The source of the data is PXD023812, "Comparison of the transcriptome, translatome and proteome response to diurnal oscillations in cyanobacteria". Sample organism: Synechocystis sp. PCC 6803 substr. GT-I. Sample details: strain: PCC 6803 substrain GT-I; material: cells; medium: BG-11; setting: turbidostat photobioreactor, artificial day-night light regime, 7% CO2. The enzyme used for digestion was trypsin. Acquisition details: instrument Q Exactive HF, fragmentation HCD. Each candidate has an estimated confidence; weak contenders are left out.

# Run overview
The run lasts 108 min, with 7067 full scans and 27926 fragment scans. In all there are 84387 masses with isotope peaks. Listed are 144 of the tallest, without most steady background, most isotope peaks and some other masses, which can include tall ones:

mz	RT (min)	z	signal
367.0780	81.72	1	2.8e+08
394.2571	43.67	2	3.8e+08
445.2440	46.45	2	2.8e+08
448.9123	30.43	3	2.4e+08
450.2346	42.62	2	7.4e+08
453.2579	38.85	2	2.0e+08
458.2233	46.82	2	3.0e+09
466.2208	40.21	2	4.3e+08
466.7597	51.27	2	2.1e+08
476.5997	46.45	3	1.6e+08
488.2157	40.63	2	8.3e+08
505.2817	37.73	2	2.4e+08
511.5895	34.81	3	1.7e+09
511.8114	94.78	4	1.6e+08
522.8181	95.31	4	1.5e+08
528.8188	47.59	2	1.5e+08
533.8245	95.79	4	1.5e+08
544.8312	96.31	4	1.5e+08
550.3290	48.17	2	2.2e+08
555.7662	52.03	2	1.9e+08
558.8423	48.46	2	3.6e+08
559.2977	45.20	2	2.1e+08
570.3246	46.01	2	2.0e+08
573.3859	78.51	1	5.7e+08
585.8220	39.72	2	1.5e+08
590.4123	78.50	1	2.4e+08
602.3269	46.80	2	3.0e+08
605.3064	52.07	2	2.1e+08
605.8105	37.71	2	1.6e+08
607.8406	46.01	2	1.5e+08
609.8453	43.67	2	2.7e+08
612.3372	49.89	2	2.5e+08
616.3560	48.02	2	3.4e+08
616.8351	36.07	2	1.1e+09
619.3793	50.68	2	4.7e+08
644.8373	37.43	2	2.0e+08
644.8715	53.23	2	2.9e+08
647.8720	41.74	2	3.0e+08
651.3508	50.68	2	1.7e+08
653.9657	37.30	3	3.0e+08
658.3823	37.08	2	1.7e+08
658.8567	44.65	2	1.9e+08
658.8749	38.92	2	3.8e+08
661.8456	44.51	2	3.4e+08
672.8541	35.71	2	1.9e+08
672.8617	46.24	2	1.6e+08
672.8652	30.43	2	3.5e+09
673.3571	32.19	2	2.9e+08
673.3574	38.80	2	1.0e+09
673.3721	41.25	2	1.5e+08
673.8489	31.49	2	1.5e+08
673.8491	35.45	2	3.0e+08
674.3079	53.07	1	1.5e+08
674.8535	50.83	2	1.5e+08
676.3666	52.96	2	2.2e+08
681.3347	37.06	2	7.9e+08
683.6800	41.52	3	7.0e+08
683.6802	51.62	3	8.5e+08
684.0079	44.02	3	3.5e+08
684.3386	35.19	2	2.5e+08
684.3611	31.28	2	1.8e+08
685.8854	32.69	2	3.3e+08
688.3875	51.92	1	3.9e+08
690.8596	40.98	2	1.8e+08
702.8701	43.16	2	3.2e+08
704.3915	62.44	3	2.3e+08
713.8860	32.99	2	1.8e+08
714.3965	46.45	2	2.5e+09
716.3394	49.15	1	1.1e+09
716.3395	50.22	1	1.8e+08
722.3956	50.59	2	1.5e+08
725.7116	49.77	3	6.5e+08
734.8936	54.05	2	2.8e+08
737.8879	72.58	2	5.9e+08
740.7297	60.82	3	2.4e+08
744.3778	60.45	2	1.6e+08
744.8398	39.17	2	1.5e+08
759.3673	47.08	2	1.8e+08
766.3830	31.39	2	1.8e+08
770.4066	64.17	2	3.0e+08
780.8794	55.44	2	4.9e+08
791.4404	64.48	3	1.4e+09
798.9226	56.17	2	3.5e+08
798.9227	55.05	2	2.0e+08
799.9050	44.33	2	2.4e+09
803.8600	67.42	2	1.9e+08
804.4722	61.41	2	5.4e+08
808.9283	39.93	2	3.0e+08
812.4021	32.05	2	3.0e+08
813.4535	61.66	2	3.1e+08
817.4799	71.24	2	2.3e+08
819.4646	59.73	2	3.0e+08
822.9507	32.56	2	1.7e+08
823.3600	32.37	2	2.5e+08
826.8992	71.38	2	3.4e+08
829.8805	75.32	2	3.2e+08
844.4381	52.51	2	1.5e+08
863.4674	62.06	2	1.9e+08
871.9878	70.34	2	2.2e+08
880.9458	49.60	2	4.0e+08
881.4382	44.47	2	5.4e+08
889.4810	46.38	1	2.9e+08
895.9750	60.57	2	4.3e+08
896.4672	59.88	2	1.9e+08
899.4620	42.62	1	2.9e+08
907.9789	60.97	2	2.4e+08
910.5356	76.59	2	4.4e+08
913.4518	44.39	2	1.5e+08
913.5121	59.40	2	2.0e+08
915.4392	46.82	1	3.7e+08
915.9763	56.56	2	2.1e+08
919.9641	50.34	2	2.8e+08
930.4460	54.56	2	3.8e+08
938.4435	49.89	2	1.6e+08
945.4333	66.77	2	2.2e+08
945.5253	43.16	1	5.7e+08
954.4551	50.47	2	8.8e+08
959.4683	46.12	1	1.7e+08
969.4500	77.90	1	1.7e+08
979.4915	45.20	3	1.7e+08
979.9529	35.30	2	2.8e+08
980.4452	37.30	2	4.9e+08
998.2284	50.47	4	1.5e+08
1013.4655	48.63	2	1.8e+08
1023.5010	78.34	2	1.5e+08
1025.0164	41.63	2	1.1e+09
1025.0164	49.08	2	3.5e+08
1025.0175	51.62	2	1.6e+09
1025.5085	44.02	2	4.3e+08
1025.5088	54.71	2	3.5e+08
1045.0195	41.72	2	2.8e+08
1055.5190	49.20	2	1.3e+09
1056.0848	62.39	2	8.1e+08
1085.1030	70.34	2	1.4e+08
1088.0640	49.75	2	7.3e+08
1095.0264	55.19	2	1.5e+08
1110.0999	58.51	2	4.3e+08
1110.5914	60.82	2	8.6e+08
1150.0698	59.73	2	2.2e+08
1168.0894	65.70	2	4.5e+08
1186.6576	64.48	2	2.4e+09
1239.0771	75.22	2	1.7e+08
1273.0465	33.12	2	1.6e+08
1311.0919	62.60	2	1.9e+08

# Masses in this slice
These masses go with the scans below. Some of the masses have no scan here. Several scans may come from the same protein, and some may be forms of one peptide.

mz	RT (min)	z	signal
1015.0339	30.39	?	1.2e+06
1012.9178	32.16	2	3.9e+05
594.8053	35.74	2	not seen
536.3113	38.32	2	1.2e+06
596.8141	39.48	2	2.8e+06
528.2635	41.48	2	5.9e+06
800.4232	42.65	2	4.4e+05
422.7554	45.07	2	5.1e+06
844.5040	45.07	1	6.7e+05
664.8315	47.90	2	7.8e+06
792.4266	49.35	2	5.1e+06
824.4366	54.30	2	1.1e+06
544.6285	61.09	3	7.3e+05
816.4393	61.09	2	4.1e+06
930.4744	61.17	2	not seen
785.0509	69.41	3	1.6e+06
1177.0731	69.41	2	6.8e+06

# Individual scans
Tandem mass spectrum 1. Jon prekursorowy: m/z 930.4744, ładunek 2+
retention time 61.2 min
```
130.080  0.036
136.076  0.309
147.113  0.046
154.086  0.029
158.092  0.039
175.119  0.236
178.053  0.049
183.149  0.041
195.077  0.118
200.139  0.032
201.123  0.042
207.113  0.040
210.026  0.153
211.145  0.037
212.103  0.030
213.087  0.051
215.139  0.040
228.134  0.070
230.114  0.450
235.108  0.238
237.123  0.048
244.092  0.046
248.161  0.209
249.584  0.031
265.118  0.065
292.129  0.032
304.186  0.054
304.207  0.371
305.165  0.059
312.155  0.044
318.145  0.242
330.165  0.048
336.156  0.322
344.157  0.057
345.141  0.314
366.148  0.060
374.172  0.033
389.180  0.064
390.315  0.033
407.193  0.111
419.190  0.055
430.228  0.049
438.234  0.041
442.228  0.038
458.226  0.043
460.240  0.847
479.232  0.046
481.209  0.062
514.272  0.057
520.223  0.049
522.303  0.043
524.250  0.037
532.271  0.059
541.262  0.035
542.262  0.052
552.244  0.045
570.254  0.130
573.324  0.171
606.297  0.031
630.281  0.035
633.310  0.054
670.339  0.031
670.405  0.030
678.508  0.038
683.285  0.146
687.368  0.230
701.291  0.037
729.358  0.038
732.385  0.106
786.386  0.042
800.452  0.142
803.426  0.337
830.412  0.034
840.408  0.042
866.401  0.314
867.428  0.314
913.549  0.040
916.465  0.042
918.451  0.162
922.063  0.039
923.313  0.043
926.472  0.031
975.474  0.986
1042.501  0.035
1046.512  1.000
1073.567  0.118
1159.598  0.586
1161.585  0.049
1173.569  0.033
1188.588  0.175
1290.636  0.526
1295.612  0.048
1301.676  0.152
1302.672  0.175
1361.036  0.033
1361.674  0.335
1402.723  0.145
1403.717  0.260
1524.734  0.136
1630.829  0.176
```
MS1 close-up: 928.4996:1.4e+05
Labelled peaks: 147.113: y(1) +K | 248.161: y(2) +T | 460.240: y(4) +PD | 573.324: y(5) +L | 687.368: y(6) +N | 800.452: y(7) +L | 1073.567: y(9) +C[+57.0215]L | 1188.588: y(10) +D | 1301.676: y(11) +L | 1402.723: y(12) +T | 1630.829: y(14) +N[+0.9840]L | 230.114: b(2) +TQ | 345.141: b(3) +N[+0.9840] | 458.226: b(4) +L | 442.228: y(4)-H2O | 670.339: y(6)-NH3 | 212.103: b(2)-H2O | 213.087: b(2)-NH3 | 541.262: b(5)-H2O | 430.228: a(4) | 312.155: internal-N[+0.9840]LT-H2O | 330.165: internal-N[+0.9840]LT | 1302.672: y(11) iso1
Leading candidate: TQN[+0.9840]LTLDC[+57.0215]LLNLPDTK
Reliability: 99%
Protein: Ferredoxin-dependent glutamate synthase 2 (gltS, P55038)

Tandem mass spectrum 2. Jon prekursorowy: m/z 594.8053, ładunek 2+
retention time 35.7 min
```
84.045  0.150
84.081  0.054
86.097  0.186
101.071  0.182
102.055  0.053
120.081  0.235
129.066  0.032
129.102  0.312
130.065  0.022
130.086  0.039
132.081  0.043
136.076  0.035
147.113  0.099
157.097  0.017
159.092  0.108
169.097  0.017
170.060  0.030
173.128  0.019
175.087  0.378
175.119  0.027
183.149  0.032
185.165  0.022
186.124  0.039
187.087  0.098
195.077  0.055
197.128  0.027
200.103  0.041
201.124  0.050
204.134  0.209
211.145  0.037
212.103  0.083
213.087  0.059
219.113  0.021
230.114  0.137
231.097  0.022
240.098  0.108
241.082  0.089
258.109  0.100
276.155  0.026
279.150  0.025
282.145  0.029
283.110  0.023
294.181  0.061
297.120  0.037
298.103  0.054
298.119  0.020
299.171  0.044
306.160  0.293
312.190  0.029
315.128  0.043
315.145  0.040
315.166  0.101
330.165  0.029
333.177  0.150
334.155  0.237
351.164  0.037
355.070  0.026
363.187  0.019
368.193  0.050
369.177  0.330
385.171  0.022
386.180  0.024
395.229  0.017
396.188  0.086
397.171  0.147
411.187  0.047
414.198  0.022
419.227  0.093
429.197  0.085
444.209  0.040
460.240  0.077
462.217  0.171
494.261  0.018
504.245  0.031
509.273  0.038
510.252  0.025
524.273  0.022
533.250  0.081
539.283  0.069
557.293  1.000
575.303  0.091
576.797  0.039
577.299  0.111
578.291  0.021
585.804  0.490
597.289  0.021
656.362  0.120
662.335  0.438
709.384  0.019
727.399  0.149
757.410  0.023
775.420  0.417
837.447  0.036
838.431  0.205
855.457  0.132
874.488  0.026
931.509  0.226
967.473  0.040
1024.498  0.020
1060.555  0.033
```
Labelled peaks: 147.113: y(1) +K | 276.155: y(2) +E | 363.187: y(3) +S | 460.240: y(4) +P | 557.293: y(5) +P | 279.150: y(5)^2 | 656.362: y(6) +V | 727.399: y(7) +A | 855.457: y(8) +Q | 334.155: b(2) +FW | 462.217: b(3) +Q | 533.250: b(4) +A | 129.102: y(1)-H2O | 130.086: y(1)-NH3 | 539.283: y(5)-H2O | 709.384: y(7)-H2O | 837.447: y(8)-H2O | 838.431: y(8)-NH3 | 419.227: y(8)-H2O^2 | 1024.498: b(9)-H2O | 306.160: a(2) | 585.804: precursor-H2O^2 | 282.145: internal-PPS | 294.181: internal-VPP | 299.171: internal-QAV | 386.180: internal-WQA | 411.187: internal-PPSE | 84.045: immonium E-H2O | 84.081: immonium K-NH3 | 101.071: immonium Q | 102.055: immonium E | 120.081: immonium F | 159.092: immonium W
Leading candidate: FWQAVPPSEK
Reliability: 99%
Protein: Ferredoxin-dependent glutamate synthase 2 (gltS, P55038)

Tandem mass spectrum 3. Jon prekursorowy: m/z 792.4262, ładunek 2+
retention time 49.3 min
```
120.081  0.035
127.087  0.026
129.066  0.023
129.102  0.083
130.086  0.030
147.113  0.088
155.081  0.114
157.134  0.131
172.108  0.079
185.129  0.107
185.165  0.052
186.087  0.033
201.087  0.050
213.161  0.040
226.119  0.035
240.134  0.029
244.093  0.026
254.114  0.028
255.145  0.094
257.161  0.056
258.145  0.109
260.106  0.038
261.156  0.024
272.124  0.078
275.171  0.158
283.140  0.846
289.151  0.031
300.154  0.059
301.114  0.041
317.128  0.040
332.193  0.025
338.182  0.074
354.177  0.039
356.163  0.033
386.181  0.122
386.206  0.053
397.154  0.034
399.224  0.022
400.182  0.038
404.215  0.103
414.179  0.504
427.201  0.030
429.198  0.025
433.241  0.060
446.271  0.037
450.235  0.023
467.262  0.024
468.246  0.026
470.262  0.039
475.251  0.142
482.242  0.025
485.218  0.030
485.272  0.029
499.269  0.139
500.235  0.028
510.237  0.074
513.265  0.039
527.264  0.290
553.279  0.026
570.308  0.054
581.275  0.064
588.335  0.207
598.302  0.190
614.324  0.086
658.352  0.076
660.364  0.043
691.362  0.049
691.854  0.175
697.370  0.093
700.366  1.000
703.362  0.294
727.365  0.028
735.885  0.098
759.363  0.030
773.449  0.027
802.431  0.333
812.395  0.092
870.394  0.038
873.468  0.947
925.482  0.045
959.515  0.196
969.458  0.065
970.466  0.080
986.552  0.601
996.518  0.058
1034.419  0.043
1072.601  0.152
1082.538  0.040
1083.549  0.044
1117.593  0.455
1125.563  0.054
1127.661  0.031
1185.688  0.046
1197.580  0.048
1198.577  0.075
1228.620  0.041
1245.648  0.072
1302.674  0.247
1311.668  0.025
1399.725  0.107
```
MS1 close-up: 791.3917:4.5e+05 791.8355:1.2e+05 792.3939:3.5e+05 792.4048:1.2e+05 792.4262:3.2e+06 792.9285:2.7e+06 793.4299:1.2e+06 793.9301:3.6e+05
Labelled peaks: 147.113: y(1) +K | 275.171: y(2) +Q | 404.215: y(3) +E | 475.251: y(4) +A | 588.335: y(5) +L | 703.362: y(6) +D | 802.431: y(7) +V | 873.468: y(8) +A | 986.552: y(9) +I | 1117.593: y(10) +M | 1245.648: y(11) +Q | 1302.674: y(12) +G | 1399.725: y(13) +P | 700.366: y(13)^2 | 735.885: y(14)^2 +A | 185.129: b(2) +LA | 467.262: b(5) +PGQ | 598.302: b(6) +M | 996.518: b(10) | 129.102: y(1)-H2O | 130.086: y(1)-NH3 | 257.161: y(2)-H2O | 258.145: y(2)-NH3 | 386.206: y(3)-H2O | 1228.620: y(11)-NH3 | 614.324: y(11)-H2O^2 | 691.362: y(13)-H2O^2 | 691.854: y(13)-NH3^2 | 727.365: y(14)-NH3^2 | 450.235: b(5)-NH3 | 581.275: b(6)-NH3 | 157.134: a(2) | 570.308: a(6) | 127.087: internal-PG-CO | 155.081: internal-PG | 186.087: internal-GQ | 201.087: internal-AE | 226.119: internal-APG | 260.106: internal-QM | 283.140: internal-PGQ | 300.154: internal-DLA | 317.128: internal-GQM | 354.177: internal-APGQ | 399.224: internal-IAVD | 414.179: internal-PGQM | 429.198: internal-DLAE | 527.264: internal-PGQMI
Leading candidate: LAPGQMIAVDLAEQK
Reliability: 99%
Protein: Ferredoxin-dependent glutamate synthase 2 (gltS, P55038)

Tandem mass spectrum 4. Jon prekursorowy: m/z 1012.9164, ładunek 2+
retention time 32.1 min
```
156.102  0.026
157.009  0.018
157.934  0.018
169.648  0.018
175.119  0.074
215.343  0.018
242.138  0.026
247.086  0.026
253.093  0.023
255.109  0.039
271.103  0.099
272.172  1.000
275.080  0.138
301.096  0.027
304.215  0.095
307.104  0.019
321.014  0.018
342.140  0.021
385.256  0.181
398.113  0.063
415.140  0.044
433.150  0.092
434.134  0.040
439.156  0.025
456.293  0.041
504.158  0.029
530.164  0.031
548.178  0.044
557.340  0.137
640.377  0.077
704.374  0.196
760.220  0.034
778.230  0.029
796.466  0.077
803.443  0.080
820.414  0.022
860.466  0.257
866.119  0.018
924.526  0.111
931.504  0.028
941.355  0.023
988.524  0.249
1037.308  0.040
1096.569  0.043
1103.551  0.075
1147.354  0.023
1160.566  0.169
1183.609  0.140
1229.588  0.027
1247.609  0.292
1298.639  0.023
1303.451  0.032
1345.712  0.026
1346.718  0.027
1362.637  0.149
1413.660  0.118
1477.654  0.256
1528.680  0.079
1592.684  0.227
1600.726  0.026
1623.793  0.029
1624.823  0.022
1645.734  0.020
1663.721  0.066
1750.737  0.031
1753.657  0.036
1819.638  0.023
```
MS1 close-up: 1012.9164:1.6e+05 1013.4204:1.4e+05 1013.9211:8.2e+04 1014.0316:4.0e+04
Labelled peaks: 175.119: y(1) +R | 272.172: y(2) +P | 385.256: y(3) +I | 456.293: y(4) +A | 557.340: y(5) +T | 704.374: y(6) +M[+15.9949] | 803.443: y(7) +V | 860.466: y(8) +G | 931.504: y(9) +A | 988.524: y(10) +G | 1103.551: y(11) +D | 1160.566: y(12) +G | 1247.609: y(13) +S | 1362.637: y(14) +D | 1477.654: y(15) +N[+0.9840] | 1592.684: y(16) +D | 1663.721: y(17) +A | 275.080: b(3) +GGC[+57.0215] | 433.150: b(5) +SA | 548.178: b(6) +D | 778.230: b(8) +N[+0.9840]D | 1037.308: b(11) +SGD | 1753.657: b(19) | 640.377: y(6)-CH4SO | 796.466: y(8)-CH4SO | 924.526: y(10)-CH4SO | 1096.569: y(12)-CH4SO | 1183.609: y(13)-CH4SO | 1229.588: y(13)-H2O | 1298.639: y(14)-CH4SO | 1413.660: y(15)-CH4SO | 1528.680: y(16)-CH4SO | 415.140: b(5)-H2O | 530.164: b(6)-H2O | 760.220: b(8)-H2O | 1147.354: b(13)-H2O | 1303.451: b(15)-H2O | 247.086: a(3) | 434.134: internal-C[+57.0215]SAD
Leading candidate: GGC[+57.0215]SADN[+0.9840]DSGDGAGVM[+15.9949]TAIPR
Reliability: 99%
Protein: Ferredoxin-dependent glutamate synthase 2 (gltS, P55038)

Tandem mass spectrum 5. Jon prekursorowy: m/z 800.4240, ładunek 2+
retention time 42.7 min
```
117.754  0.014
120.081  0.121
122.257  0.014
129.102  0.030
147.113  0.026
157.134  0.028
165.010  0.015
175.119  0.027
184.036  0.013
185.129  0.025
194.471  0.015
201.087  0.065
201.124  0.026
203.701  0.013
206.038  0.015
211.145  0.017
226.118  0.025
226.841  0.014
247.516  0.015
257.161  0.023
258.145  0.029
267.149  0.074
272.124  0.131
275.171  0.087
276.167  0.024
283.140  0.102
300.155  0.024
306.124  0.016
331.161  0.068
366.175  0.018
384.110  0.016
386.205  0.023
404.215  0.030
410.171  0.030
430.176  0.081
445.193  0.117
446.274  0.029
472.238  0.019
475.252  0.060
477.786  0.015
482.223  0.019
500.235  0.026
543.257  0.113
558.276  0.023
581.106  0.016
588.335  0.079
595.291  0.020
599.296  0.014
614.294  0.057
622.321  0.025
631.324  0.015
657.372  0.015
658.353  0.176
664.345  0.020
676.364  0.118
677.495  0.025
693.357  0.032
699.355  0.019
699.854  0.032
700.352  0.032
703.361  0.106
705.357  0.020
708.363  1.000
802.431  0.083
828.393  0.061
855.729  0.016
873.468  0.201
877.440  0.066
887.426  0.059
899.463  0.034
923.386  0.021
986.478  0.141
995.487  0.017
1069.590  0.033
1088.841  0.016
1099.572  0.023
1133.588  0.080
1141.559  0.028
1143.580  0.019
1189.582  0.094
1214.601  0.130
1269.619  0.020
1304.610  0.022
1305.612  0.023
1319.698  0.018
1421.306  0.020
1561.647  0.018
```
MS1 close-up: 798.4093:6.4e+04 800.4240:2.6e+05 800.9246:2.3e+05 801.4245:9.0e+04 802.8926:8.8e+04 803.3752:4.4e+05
Against scan 3, this peptide measures about 16.00 Da heavier. Shared peaks include that scan's y(1), y(2), y(3), y(4), y(5), y(6), y(7) and y(8). Shifted by that mass, divided by the ion's charge: scan 3's b(6) to 614.294, y(10) to 1133.588, y(13)^2 to 708.363.
Labelled peaks: 147.113: y(1) +K | 275.171: y(2) +Q | 404.215: y(3) +E | 475.252: y(4) +A | 588.335: y(5) +L | 703.361: y(6) +D | 802.431: y(7) +V | 873.468: y(8) +A | 1133.588: y(10) +M[+15.9949]I | 631.324: y(11)^2 +Q | 708.363: y(13)^2 +PG | 185.129: b(2) +LA | 614.294: b(6) | 129.102: y(1)-H2O | 257.161: y(2)-H2O | 258.145: y(2)-NH3 | 386.205: y(3)-H2O | 1069.590: y(10)-CH4SO | 622.321: y(11)-H2O^2 | 676.364: y(13)-CH4SO^2 | 699.355: y(13)-H2O^2 | 699.854: y(13)-NH3^2 | 995.487: b(10)-NH3 | 157.134: a(2) | 201.087: internal-AE | 226.118: internal-APG | 283.140: internal-PGQ | 300.155: internal-DLA | 430.176: internal-PGQM[+15.9949] | 543.257: internal-PGQM[+15.9949]I | 700.352: y(13)-NH3^2 iso1
Leading candidate: LAPGQM[+15.9949]IAVDLAEQK
Reliability: 99%
Protein: Ferredoxin-dependent glutamate synthase 2 (gltS, P55038)
Likely interfering peptide: FFDPSQTAENLSSR/2 at m/z 799.88, with 175.119: y(1) | 410.171: b(3) | 705.357: y(6) | 877.440: y(8) | 1189.582: y(11) | 1304.610: y(12)

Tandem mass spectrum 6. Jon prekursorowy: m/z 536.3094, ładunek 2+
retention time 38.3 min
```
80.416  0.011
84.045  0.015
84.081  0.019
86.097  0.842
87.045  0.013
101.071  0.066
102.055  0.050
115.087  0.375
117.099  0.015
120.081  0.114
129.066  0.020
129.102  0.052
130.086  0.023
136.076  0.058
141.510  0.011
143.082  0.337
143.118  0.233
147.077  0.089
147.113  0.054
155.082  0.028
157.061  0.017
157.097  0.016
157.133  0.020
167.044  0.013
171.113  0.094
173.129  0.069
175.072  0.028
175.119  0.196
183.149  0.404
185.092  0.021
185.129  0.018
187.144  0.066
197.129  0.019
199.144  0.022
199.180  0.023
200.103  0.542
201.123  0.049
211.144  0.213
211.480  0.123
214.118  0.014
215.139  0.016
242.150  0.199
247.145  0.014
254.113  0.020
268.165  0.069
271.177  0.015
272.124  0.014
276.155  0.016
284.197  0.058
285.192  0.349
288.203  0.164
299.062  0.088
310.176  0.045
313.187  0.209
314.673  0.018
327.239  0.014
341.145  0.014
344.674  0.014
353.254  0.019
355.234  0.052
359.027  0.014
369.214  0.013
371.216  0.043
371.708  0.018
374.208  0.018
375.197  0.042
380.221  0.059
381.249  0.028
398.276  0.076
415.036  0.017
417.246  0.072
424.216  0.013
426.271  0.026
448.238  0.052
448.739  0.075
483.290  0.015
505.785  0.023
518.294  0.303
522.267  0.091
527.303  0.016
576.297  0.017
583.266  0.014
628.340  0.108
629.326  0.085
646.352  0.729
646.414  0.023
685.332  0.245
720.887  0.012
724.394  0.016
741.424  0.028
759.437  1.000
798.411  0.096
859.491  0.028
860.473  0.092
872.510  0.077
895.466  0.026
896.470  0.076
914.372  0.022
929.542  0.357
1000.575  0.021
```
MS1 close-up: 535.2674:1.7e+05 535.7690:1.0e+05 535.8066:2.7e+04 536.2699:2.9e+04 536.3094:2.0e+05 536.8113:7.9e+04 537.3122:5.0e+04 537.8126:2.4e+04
Labelled peaks: 175.119: y(1) +R | 288.203: y(2) +L | 417.246: y(3) +E | 518.294: y(4) +T | 646.352: y(5) +Q | 759.437: y(6) +L | 380.221: y(6)^2 | 929.542: y(8) +GL | 1000.575: y(9) +A | 143.082: b(2) +AA | 200.103: b(3) +G | 313.187: b(4) +L | 426.271: b(5) +L | 271.177: y(2)-NH3 | 628.340: y(5)-H2O | 629.326: y(5)-NH3 | 314.673: y(5)-H2O^2 | 741.424: y(6)-H2O | 371.216: y(6)-H2O^2 | 371.708: y(6)-NH3^2 | 115.087: a(2) | 285.192: a(4) | 398.276: a(5) | 527.303: precursor-H2O^2 | 129.066: internal-AG | 143.118: internal-GL-CO | 171.113: internal-GL | 242.150: internal-LQ | 284.197: internal-GLL | 355.234: internal-LLQ | 84.045: immonium E-H2O | 86.097: immonium L/I | 101.071: immonium Q | 102.055: immonium E
Leading candidate: AAGLLQTELR
Reliability: 99%
Protein: Methylenetetrahydrofolate--tRNA-(uracil-5-)-methyltransferase TrmFO (trmFO, Q55692)
Likely interfering peptide: SSPLYFAER/2 at m/z 535.27, with 175.072: b(2) | 272.124: b(3) | 375.197: y(3) | 522.267: y(4) | 685.332: y(5) | 798.411: y(6) | 895.466: y(7)

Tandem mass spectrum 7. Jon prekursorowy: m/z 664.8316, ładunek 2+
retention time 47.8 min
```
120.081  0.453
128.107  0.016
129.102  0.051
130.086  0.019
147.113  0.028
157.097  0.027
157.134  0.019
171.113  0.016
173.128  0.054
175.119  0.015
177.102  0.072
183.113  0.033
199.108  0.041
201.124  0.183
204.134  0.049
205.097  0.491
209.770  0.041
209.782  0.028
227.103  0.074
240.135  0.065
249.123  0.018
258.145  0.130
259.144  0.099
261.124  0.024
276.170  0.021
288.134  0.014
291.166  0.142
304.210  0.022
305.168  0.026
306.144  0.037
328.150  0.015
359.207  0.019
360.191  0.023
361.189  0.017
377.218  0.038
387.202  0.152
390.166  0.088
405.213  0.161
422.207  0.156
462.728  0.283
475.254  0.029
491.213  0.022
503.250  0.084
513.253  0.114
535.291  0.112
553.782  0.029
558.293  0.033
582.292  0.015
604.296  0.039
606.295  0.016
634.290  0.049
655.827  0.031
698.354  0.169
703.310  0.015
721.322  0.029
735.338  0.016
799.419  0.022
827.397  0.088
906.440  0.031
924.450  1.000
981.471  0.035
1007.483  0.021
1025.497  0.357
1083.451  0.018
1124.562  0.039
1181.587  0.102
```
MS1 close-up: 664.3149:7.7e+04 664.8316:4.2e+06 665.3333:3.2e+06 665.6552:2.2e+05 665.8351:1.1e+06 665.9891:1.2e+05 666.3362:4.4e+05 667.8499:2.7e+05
Labelled peaks: 147.113: y(1) +K | 204.134: y(2) +G | 291.166: y(3) +S | 422.207: y(4) +M | 535.291: y(5) +L | 698.354: y(6) +Y | 827.397: y(7) +E | 924.450: y(8) +P | 462.728: y(8)^2 | 1025.497: y(9) +T | 513.253: y(9)^2 | 1124.562: y(10) +V | 1181.587: y(11) +G | 205.097: b(2) +FG | 405.213: b(4) +VT | 129.102: y(1)-H2O | 130.086: y(1)-NH3 | 906.440: y(8)-H2O | 1007.483: y(9)-H2O | 553.782: y(10)-H2O^2 | 582.292: y(11)-H2O^2 | 387.202: b(4)-H2O | 177.102: a(2) | 276.170: a(3) | 377.218: a(4) | 655.827: precursor-H2O^2 | 157.097: internal-GV | 171.113: internal-TP-CO | 173.128: internal-VT-CO | 183.113: internal-VT-H2O | 199.108: internal-TP | 201.124: internal-VT | 227.103: internal-PE | 240.135: internal-GVT-H2O | 258.145: internal-GVT | 328.150: internal-TPE | 390.166: internal-PEY | 491.213: internal-TPEY | 503.250: internal-PEYL | 634.290: internal-PEYLM | 721.322: internal-PEYLMS | 120.081: immonium F
Leading candidate: FGVTPEYLMSGK
Reliability: 99%
Protein: Ferredoxin-dependent glutamate synthase 2 (gltS, P55038)

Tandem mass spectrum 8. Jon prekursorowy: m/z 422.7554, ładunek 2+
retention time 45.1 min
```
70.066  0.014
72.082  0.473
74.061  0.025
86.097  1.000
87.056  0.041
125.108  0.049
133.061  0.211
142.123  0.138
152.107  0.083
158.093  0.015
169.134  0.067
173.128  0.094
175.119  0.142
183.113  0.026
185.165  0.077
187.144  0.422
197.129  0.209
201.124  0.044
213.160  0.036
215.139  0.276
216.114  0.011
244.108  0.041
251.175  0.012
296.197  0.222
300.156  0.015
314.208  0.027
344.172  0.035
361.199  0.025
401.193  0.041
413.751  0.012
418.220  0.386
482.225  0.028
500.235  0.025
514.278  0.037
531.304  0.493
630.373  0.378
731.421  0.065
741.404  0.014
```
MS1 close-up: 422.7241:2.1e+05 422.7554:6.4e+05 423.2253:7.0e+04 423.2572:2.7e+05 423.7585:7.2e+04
Labelled peaks: 175.119: y(1) +R | 361.199: y(2) +W | 418.220: y(3) +G | 531.304: y(4) +L | 630.373: y(5) +V | 731.421: y(6) +T | 215.139: b(2) +LT | 314.208: b(3) +V | 158.093: y(1)-NH3 | 344.172: y(2)-NH3 | 401.193: y(3)-NH3 | 514.278: y(4)-NH3 | 197.129: b(2)-H2O | 296.197: b(3)-H2O | 187.144: a(2) | 413.751: precursor-H2O^2 | 173.128: internal-TV-CO | 183.113: internal-TV-H2O | 185.165: internal-VL-CO | 201.124: internal-TV | 213.160: internal-VL | 216.114: internal-GW-CO | 244.108: internal-GW | 72.082: immonium V | 74.061: immonium T | 86.097: immonium L/I
Leading candidate: LTVLGWR
Reliability: 99%
Protein: Ferredoxin-dependent glutamate synthase 2 (gltS, P55038)

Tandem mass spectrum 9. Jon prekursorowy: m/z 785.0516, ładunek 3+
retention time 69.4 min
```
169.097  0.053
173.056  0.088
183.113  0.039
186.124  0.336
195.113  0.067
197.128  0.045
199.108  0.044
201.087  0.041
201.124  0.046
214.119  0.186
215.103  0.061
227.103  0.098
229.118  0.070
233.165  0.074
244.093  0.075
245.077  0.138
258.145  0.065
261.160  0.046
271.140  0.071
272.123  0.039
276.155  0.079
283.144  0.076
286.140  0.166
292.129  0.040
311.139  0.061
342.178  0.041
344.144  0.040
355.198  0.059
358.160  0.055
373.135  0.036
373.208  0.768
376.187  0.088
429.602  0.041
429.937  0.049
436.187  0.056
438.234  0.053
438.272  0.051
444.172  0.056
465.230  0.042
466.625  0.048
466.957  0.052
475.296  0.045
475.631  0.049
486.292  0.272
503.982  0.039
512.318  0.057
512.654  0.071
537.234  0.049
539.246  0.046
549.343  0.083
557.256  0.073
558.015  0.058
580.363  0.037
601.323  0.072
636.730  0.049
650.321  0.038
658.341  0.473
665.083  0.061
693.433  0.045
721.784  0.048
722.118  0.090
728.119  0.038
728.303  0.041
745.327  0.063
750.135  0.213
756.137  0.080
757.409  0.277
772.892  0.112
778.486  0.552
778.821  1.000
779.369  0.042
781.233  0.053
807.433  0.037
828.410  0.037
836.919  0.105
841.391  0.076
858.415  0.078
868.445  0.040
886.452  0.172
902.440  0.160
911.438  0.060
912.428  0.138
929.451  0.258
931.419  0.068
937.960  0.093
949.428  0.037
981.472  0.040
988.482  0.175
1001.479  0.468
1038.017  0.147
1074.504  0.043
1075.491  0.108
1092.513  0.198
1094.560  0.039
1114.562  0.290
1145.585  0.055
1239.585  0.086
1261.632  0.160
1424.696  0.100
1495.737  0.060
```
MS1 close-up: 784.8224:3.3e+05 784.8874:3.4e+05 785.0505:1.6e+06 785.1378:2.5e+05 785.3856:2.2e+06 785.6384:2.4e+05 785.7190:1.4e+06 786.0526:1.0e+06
Labelled peaks: 276.155: y(2) +EK | 373.208: y(3) +P | 486.292: y(4) +L | 601.323: y(5) +D | 658.341: y(6) +G | 757.409: y(7) +V | 886.452: y(8) +E | 1001.479: y(9) +D | 1114.562: y(10) +L | 1261.632: y(11) +F | 1424.696: y(12) +Y | 1495.737: y(13) +A | 214.119: b(2) +NV | 271.140: b(3) +G | 342.178: b(4) +A | 745.327: b(9) | 858.415: b(10) +L | 929.451: b(11) +A | 1092.513: b(12) +Y | 1239.585: b(13) +F | 258.145: y(2)-H2O | 355.198: y(3)-H2O | 868.445: y(8)-H2O | 728.303: b(9)-NH3 | 841.391: b(10)-NH3 | 911.438: b(11)-H2O | 912.428: b(11)-NH3 | 1074.504: b(12)-H2O | 1075.491: b(12)-NH3 | 186.124: a(2) | 779.369: precursor-NH3^3 | 173.056: internal-GD | 199.108: internal-PE-CO | 201.124: internal-LD-CO | 227.103: internal-PE | 229.118: internal-LD | 233.165: internal-FL-CO | 245.077: internal-DE | 261.160: internal-FL | 272.123: internal-VGD | 283.144: internal-YF-CO | 286.140: internal-EVG | 311.139: internal-YF | 344.144: internal-DEV | 358.160: internal-LDE | 376.187: internal-FLD | 539.246: internal-YFLD
Leading candidate: NVGAGMTGGLAYFLDEVGDLPEK
Reliability: 99%
Protein: Ferredoxin-dependent glutamate synthase 2 (gltS, P55038)

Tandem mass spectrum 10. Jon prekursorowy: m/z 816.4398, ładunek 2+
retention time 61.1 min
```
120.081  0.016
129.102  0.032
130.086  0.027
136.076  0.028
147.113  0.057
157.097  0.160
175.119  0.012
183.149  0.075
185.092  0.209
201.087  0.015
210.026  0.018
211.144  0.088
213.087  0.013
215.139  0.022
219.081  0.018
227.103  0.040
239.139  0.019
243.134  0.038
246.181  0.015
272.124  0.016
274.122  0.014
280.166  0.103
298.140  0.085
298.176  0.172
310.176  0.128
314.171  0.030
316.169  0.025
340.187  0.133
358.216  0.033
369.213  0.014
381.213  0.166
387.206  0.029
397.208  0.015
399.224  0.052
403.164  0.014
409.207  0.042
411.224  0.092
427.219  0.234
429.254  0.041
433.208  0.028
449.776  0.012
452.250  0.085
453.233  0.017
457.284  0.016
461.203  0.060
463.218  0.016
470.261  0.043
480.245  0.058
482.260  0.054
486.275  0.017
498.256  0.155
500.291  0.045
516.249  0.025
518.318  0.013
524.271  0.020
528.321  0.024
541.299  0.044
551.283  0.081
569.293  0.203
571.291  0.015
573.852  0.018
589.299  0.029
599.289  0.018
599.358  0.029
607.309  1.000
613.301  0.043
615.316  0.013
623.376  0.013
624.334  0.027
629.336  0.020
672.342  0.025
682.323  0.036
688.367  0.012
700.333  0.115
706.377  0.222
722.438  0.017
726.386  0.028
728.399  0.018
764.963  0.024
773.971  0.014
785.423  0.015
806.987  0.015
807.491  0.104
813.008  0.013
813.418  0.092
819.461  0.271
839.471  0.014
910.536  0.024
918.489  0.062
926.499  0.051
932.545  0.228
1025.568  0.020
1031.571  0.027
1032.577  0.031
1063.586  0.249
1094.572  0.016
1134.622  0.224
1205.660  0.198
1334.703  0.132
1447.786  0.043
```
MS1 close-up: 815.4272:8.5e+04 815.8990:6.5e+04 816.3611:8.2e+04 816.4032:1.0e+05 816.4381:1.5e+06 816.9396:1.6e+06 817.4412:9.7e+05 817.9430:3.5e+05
Labelled peaks: 147.113: y(1) +K | 310.176: y(2) +Y | 381.213: y(3) +A | 607.309: y(5) +PE | 706.377: y(6) +V | 819.461: y(7) +L | 932.545: y(8) +I | 1063.586: y(9) +M | 1134.622: y(10) +A | 1205.660: y(11) +A | 1334.703: y(12) +E | 1447.786: y(13) +L | 185.092: b(2) +SP | 298.176: b(3) +L | 427.219: b(4) +E | 498.256: b(5) +A | 569.293: b(6) +A | 700.333: b(7) +M | 813.418: b(8) +I | 926.499: b(9) +L | 1025.568: b(10) +V | 129.102: y(1)-H2O | 130.086: y(1)-NH3 | 589.299: y(5)-H2O | 688.367: y(6)-H2O | 280.166: b(3)-H2O | 409.207: b(4)-H2O | 480.245: b(5)-H2O | 551.283: b(6)-H2O | 682.323: b(7)-H2O | 157.097: a(2) | 399.224: a(4) | 470.261: a(5) | 541.299: a(6) | 672.342: a(7) | 785.423: a(8) | 183.149: internal-PL-CO | 201.087: internal-EA | 211.144: internal-PL | 215.139: internal-LE-CO | 227.103: internal-PE | 243.134: internal-LE | 272.124: internal-EAA | 274.122: internal-AAM | 298.140: internal-PEA | 314.171: internal-LEA | 316.169: internal-AMI | 340.187: internal-PLE | 358.216: internal-MIL | 387.206: internal-AAMI | 397.208: internal-VPEA | 403.164: internal-EAAM | 411.224: internal-PLEA | 429.254: internal-AMIL | 457.284: internal-MILV | 461.203: internal-PEAY | 482.260: internal-PLEAA | 613.301: internal-PLEAAM | 136.076: immonium Y
Leading candidate: SPLEAAMILVPEAYK
Reliability: 99%
Protein: Ferredoxin-dependent glutamate synthase 2 (gltS, P55038)

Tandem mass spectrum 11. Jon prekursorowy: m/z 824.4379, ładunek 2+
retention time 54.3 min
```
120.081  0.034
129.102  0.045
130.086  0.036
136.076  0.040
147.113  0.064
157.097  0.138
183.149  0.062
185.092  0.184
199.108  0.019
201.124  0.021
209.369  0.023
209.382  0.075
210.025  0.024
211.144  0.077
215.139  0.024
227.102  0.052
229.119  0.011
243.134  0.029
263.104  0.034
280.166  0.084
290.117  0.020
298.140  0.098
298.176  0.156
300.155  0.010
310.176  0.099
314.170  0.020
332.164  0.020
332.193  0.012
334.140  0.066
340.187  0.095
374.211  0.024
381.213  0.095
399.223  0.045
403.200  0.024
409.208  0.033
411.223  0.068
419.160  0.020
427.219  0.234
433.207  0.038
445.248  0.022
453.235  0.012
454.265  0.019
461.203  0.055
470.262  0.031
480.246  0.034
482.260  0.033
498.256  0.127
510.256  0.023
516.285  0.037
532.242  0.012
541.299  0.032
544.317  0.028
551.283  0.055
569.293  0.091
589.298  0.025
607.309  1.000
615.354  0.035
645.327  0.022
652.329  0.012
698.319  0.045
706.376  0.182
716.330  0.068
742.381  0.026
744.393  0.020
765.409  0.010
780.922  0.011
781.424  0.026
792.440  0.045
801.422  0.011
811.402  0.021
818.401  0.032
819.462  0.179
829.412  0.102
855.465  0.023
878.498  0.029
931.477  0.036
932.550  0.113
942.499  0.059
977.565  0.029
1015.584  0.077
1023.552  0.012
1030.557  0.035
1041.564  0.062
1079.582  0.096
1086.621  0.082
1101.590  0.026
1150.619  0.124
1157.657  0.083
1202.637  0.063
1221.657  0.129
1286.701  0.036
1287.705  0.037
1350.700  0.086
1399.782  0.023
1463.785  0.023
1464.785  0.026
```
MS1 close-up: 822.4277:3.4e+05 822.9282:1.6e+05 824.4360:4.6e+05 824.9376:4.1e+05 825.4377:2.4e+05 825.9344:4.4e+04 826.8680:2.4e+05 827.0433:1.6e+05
Relative to scan 10, the neutral mass is about 16.00 Da heavier. Shared peaks include scan 10's b(6), y(1), y(2), y(3), y(5), y(6), y(7) and y(8). Moved by the same mass: scan 10's b(7) to 716.330, b(8) to 829.412, b(9) to 942.499, b(10) to 1041.564, y(9) to 1079.582.
Labelled peaks: 147.113: y(1) +K | 310.176: y(2) +Y | 381.213: y(3) +A | 510.256: y(4) +E | 607.309: y(5) +P | 706.376: y(6) +V | 819.462: y(7) +L | 932.550: y(8) +I | 1079.582: y(9) +M[+15.9949] | 1150.619: y(10) +A | 1221.657: y(11) +A | 1350.700: y(12) +E | 1463.785: y(13) +L | 780.922: y(14)^2 +P | 185.092: b(2) +SP | 298.176: b(3) +L | 427.219: b(4) +E | 498.256: b(5) +A | 569.293: b(6) +A | 716.330: b(7) +M[+15.9949] | 829.412: b(8) +I | 942.499: b(9) +L | 1041.564: b(10) +V | 129.102: y(1)-H2O | 130.086: y(1)-NH3 | 589.298: y(5)-H2O | 1015.584: y(9)-CH4SO | 1086.621: y(10)-CH4SO | 1157.657: y(11)-CH4SO | 1286.701: y(12)-CH4SO | 1399.782: y(13)-CH4SO | 280.166: b(3)-H2O | 409.208: b(4)-H2O | 480.246: b(5)-H2O | 551.283: b(6)-H2O | 652.329: b(7)-CH4SO | 698.319: b(7)-H2O | 765.409: b(8)-CH4SO | 811.402: b(8)-H2O | 878.498: b(9)-CH4SO | 977.565: b(10)-CH4SO | 1023.552: b(10)-H2O | 157.097: a(2) | 399.223: a(4) | 470.262: a(5) | 541.299: a(6) | 801.422: a(8) | 792.440: precursor-CH4SO^2 | 183.149: internal-PL-CO | 199.108: internal-PE-CO | 211.144: internal-PL | 215.139: internal-LE-CO | 227.102: internal-PE | 243.134: internal-LE | 290.117: internal-AAM[+15.9949] | 298.140: internal-PEA | 314.170: internal-LEA | 332.164: internal-AM[+15.9949]I | 340.187: internal-PLE | 374.211: internal-M[+15.9949]IL | 403.200: internal-AAM[+15.9949]I | 411.223: internal-PLEA | 419.160: internal-EAAM[+15.9949] | 445.248: internal-AM[+15.9949]IL | 461.203: internal-PEAY | 482.260: internal-PLEAA | 136.076: immonium Y | 1287.705: y(12)-CH4SO iso1 | 1464.785: y(13) iso1
Leading candidate: SPLEAAM[+15.9949]ILVPEAYK
Reliability: 99%
Protein: Ferredoxin-dependent glutamate synthase 2 (gltS, P55038)

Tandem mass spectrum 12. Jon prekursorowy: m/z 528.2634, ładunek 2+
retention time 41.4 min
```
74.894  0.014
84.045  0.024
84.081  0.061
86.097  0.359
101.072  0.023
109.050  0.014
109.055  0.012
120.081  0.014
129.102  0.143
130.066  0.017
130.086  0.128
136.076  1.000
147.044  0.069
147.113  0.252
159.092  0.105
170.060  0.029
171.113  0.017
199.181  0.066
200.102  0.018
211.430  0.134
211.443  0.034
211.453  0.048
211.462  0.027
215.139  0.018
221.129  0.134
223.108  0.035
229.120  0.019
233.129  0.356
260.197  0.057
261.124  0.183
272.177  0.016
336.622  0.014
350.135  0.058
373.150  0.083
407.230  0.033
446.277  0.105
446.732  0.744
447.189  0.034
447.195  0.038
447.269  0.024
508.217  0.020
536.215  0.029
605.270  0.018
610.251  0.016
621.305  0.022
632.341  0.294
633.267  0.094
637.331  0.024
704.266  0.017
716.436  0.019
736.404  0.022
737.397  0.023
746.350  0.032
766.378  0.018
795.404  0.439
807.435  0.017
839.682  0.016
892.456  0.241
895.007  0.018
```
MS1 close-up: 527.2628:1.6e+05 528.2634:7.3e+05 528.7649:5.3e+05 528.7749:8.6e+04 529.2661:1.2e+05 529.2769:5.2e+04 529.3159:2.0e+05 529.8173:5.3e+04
Labelled peaks: 147.113: y(1) +K | 260.197: y(2) +I | 446.277: y(3) +W | 632.341: y(5) +GE | 795.404: y(6) +Y | 892.456: y(7) +P | 446.732: y(7)^2 | 261.124: b(2) +YP | 610.251: b(5) +YGE | 129.102: y(1)-H2O | 130.086: y(1)-NH3 | 233.129: a(2) | 350.135: internal-YGE | 373.150: internal-GEW | 447.189: internal-PYGE | 536.215: internal-YGEW | 633.267: internal-PYGEW | 746.350: internal-PYGEWI | 84.045: immonium E-H2O | 84.081: immonium K-NH3 | 86.097: immonium L/I | 136.076: immonium Y | 159.092: immonium W
Leading candidate: YPYGEWIK
Reliability: 99%
Protein: Ferredoxin-dependent glutamate synthase 2 (gltS, P55038)

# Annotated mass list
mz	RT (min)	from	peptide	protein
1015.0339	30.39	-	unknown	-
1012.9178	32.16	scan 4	GGC[+57.0215]SADN[+0.9840]DSGDGAGVM[+15.9949]TAIPR	gltS
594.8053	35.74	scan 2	FWQAVPPSEK	gltS
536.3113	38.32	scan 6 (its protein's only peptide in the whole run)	AAGLLQTELR	trmFO (rests on one peptide)
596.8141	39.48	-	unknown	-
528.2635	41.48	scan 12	YPYGEWIK	gltS
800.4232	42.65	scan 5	LAPGQM[+15.9949]IAVDLAEQK	gltS
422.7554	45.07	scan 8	LTVLGWR	gltS
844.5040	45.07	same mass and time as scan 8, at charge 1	LTVLGWR	gltS
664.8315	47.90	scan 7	FGVTPEYLMSGK	gltS
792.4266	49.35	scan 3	LAPGQMIAVDLAEQK	gltS
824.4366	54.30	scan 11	SPLEAAM[+15.9949]ILVPEAYK	gltS
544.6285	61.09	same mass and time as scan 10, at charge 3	SPLEAAMILVPEAYK	gltS
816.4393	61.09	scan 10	SPLEAAMILVPEAYK	gltS
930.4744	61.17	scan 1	TQN[+0.9840]LTLDC[+57.0215]LLNLPDTK	gltS
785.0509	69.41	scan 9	NVGAGMTGGLAYFLDEVGDLPEK	gltS
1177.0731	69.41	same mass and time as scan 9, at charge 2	NVGAGMTGGLAYFLDEVGDLPEK	gltS

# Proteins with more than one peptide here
- Scans 1, 2, 3, 4, 5, 7, 8, 9, 10, 11 and 12: 9 peptides of Ferredoxin-dependent glutamate synthase 2 (gltS, P55038). These scans cover residues 68-88, 138-144, 323-337, 420-434, 449-456, 986-997, 1250-1265, 1455-1477 and 1527-1536 of its 1556 residues.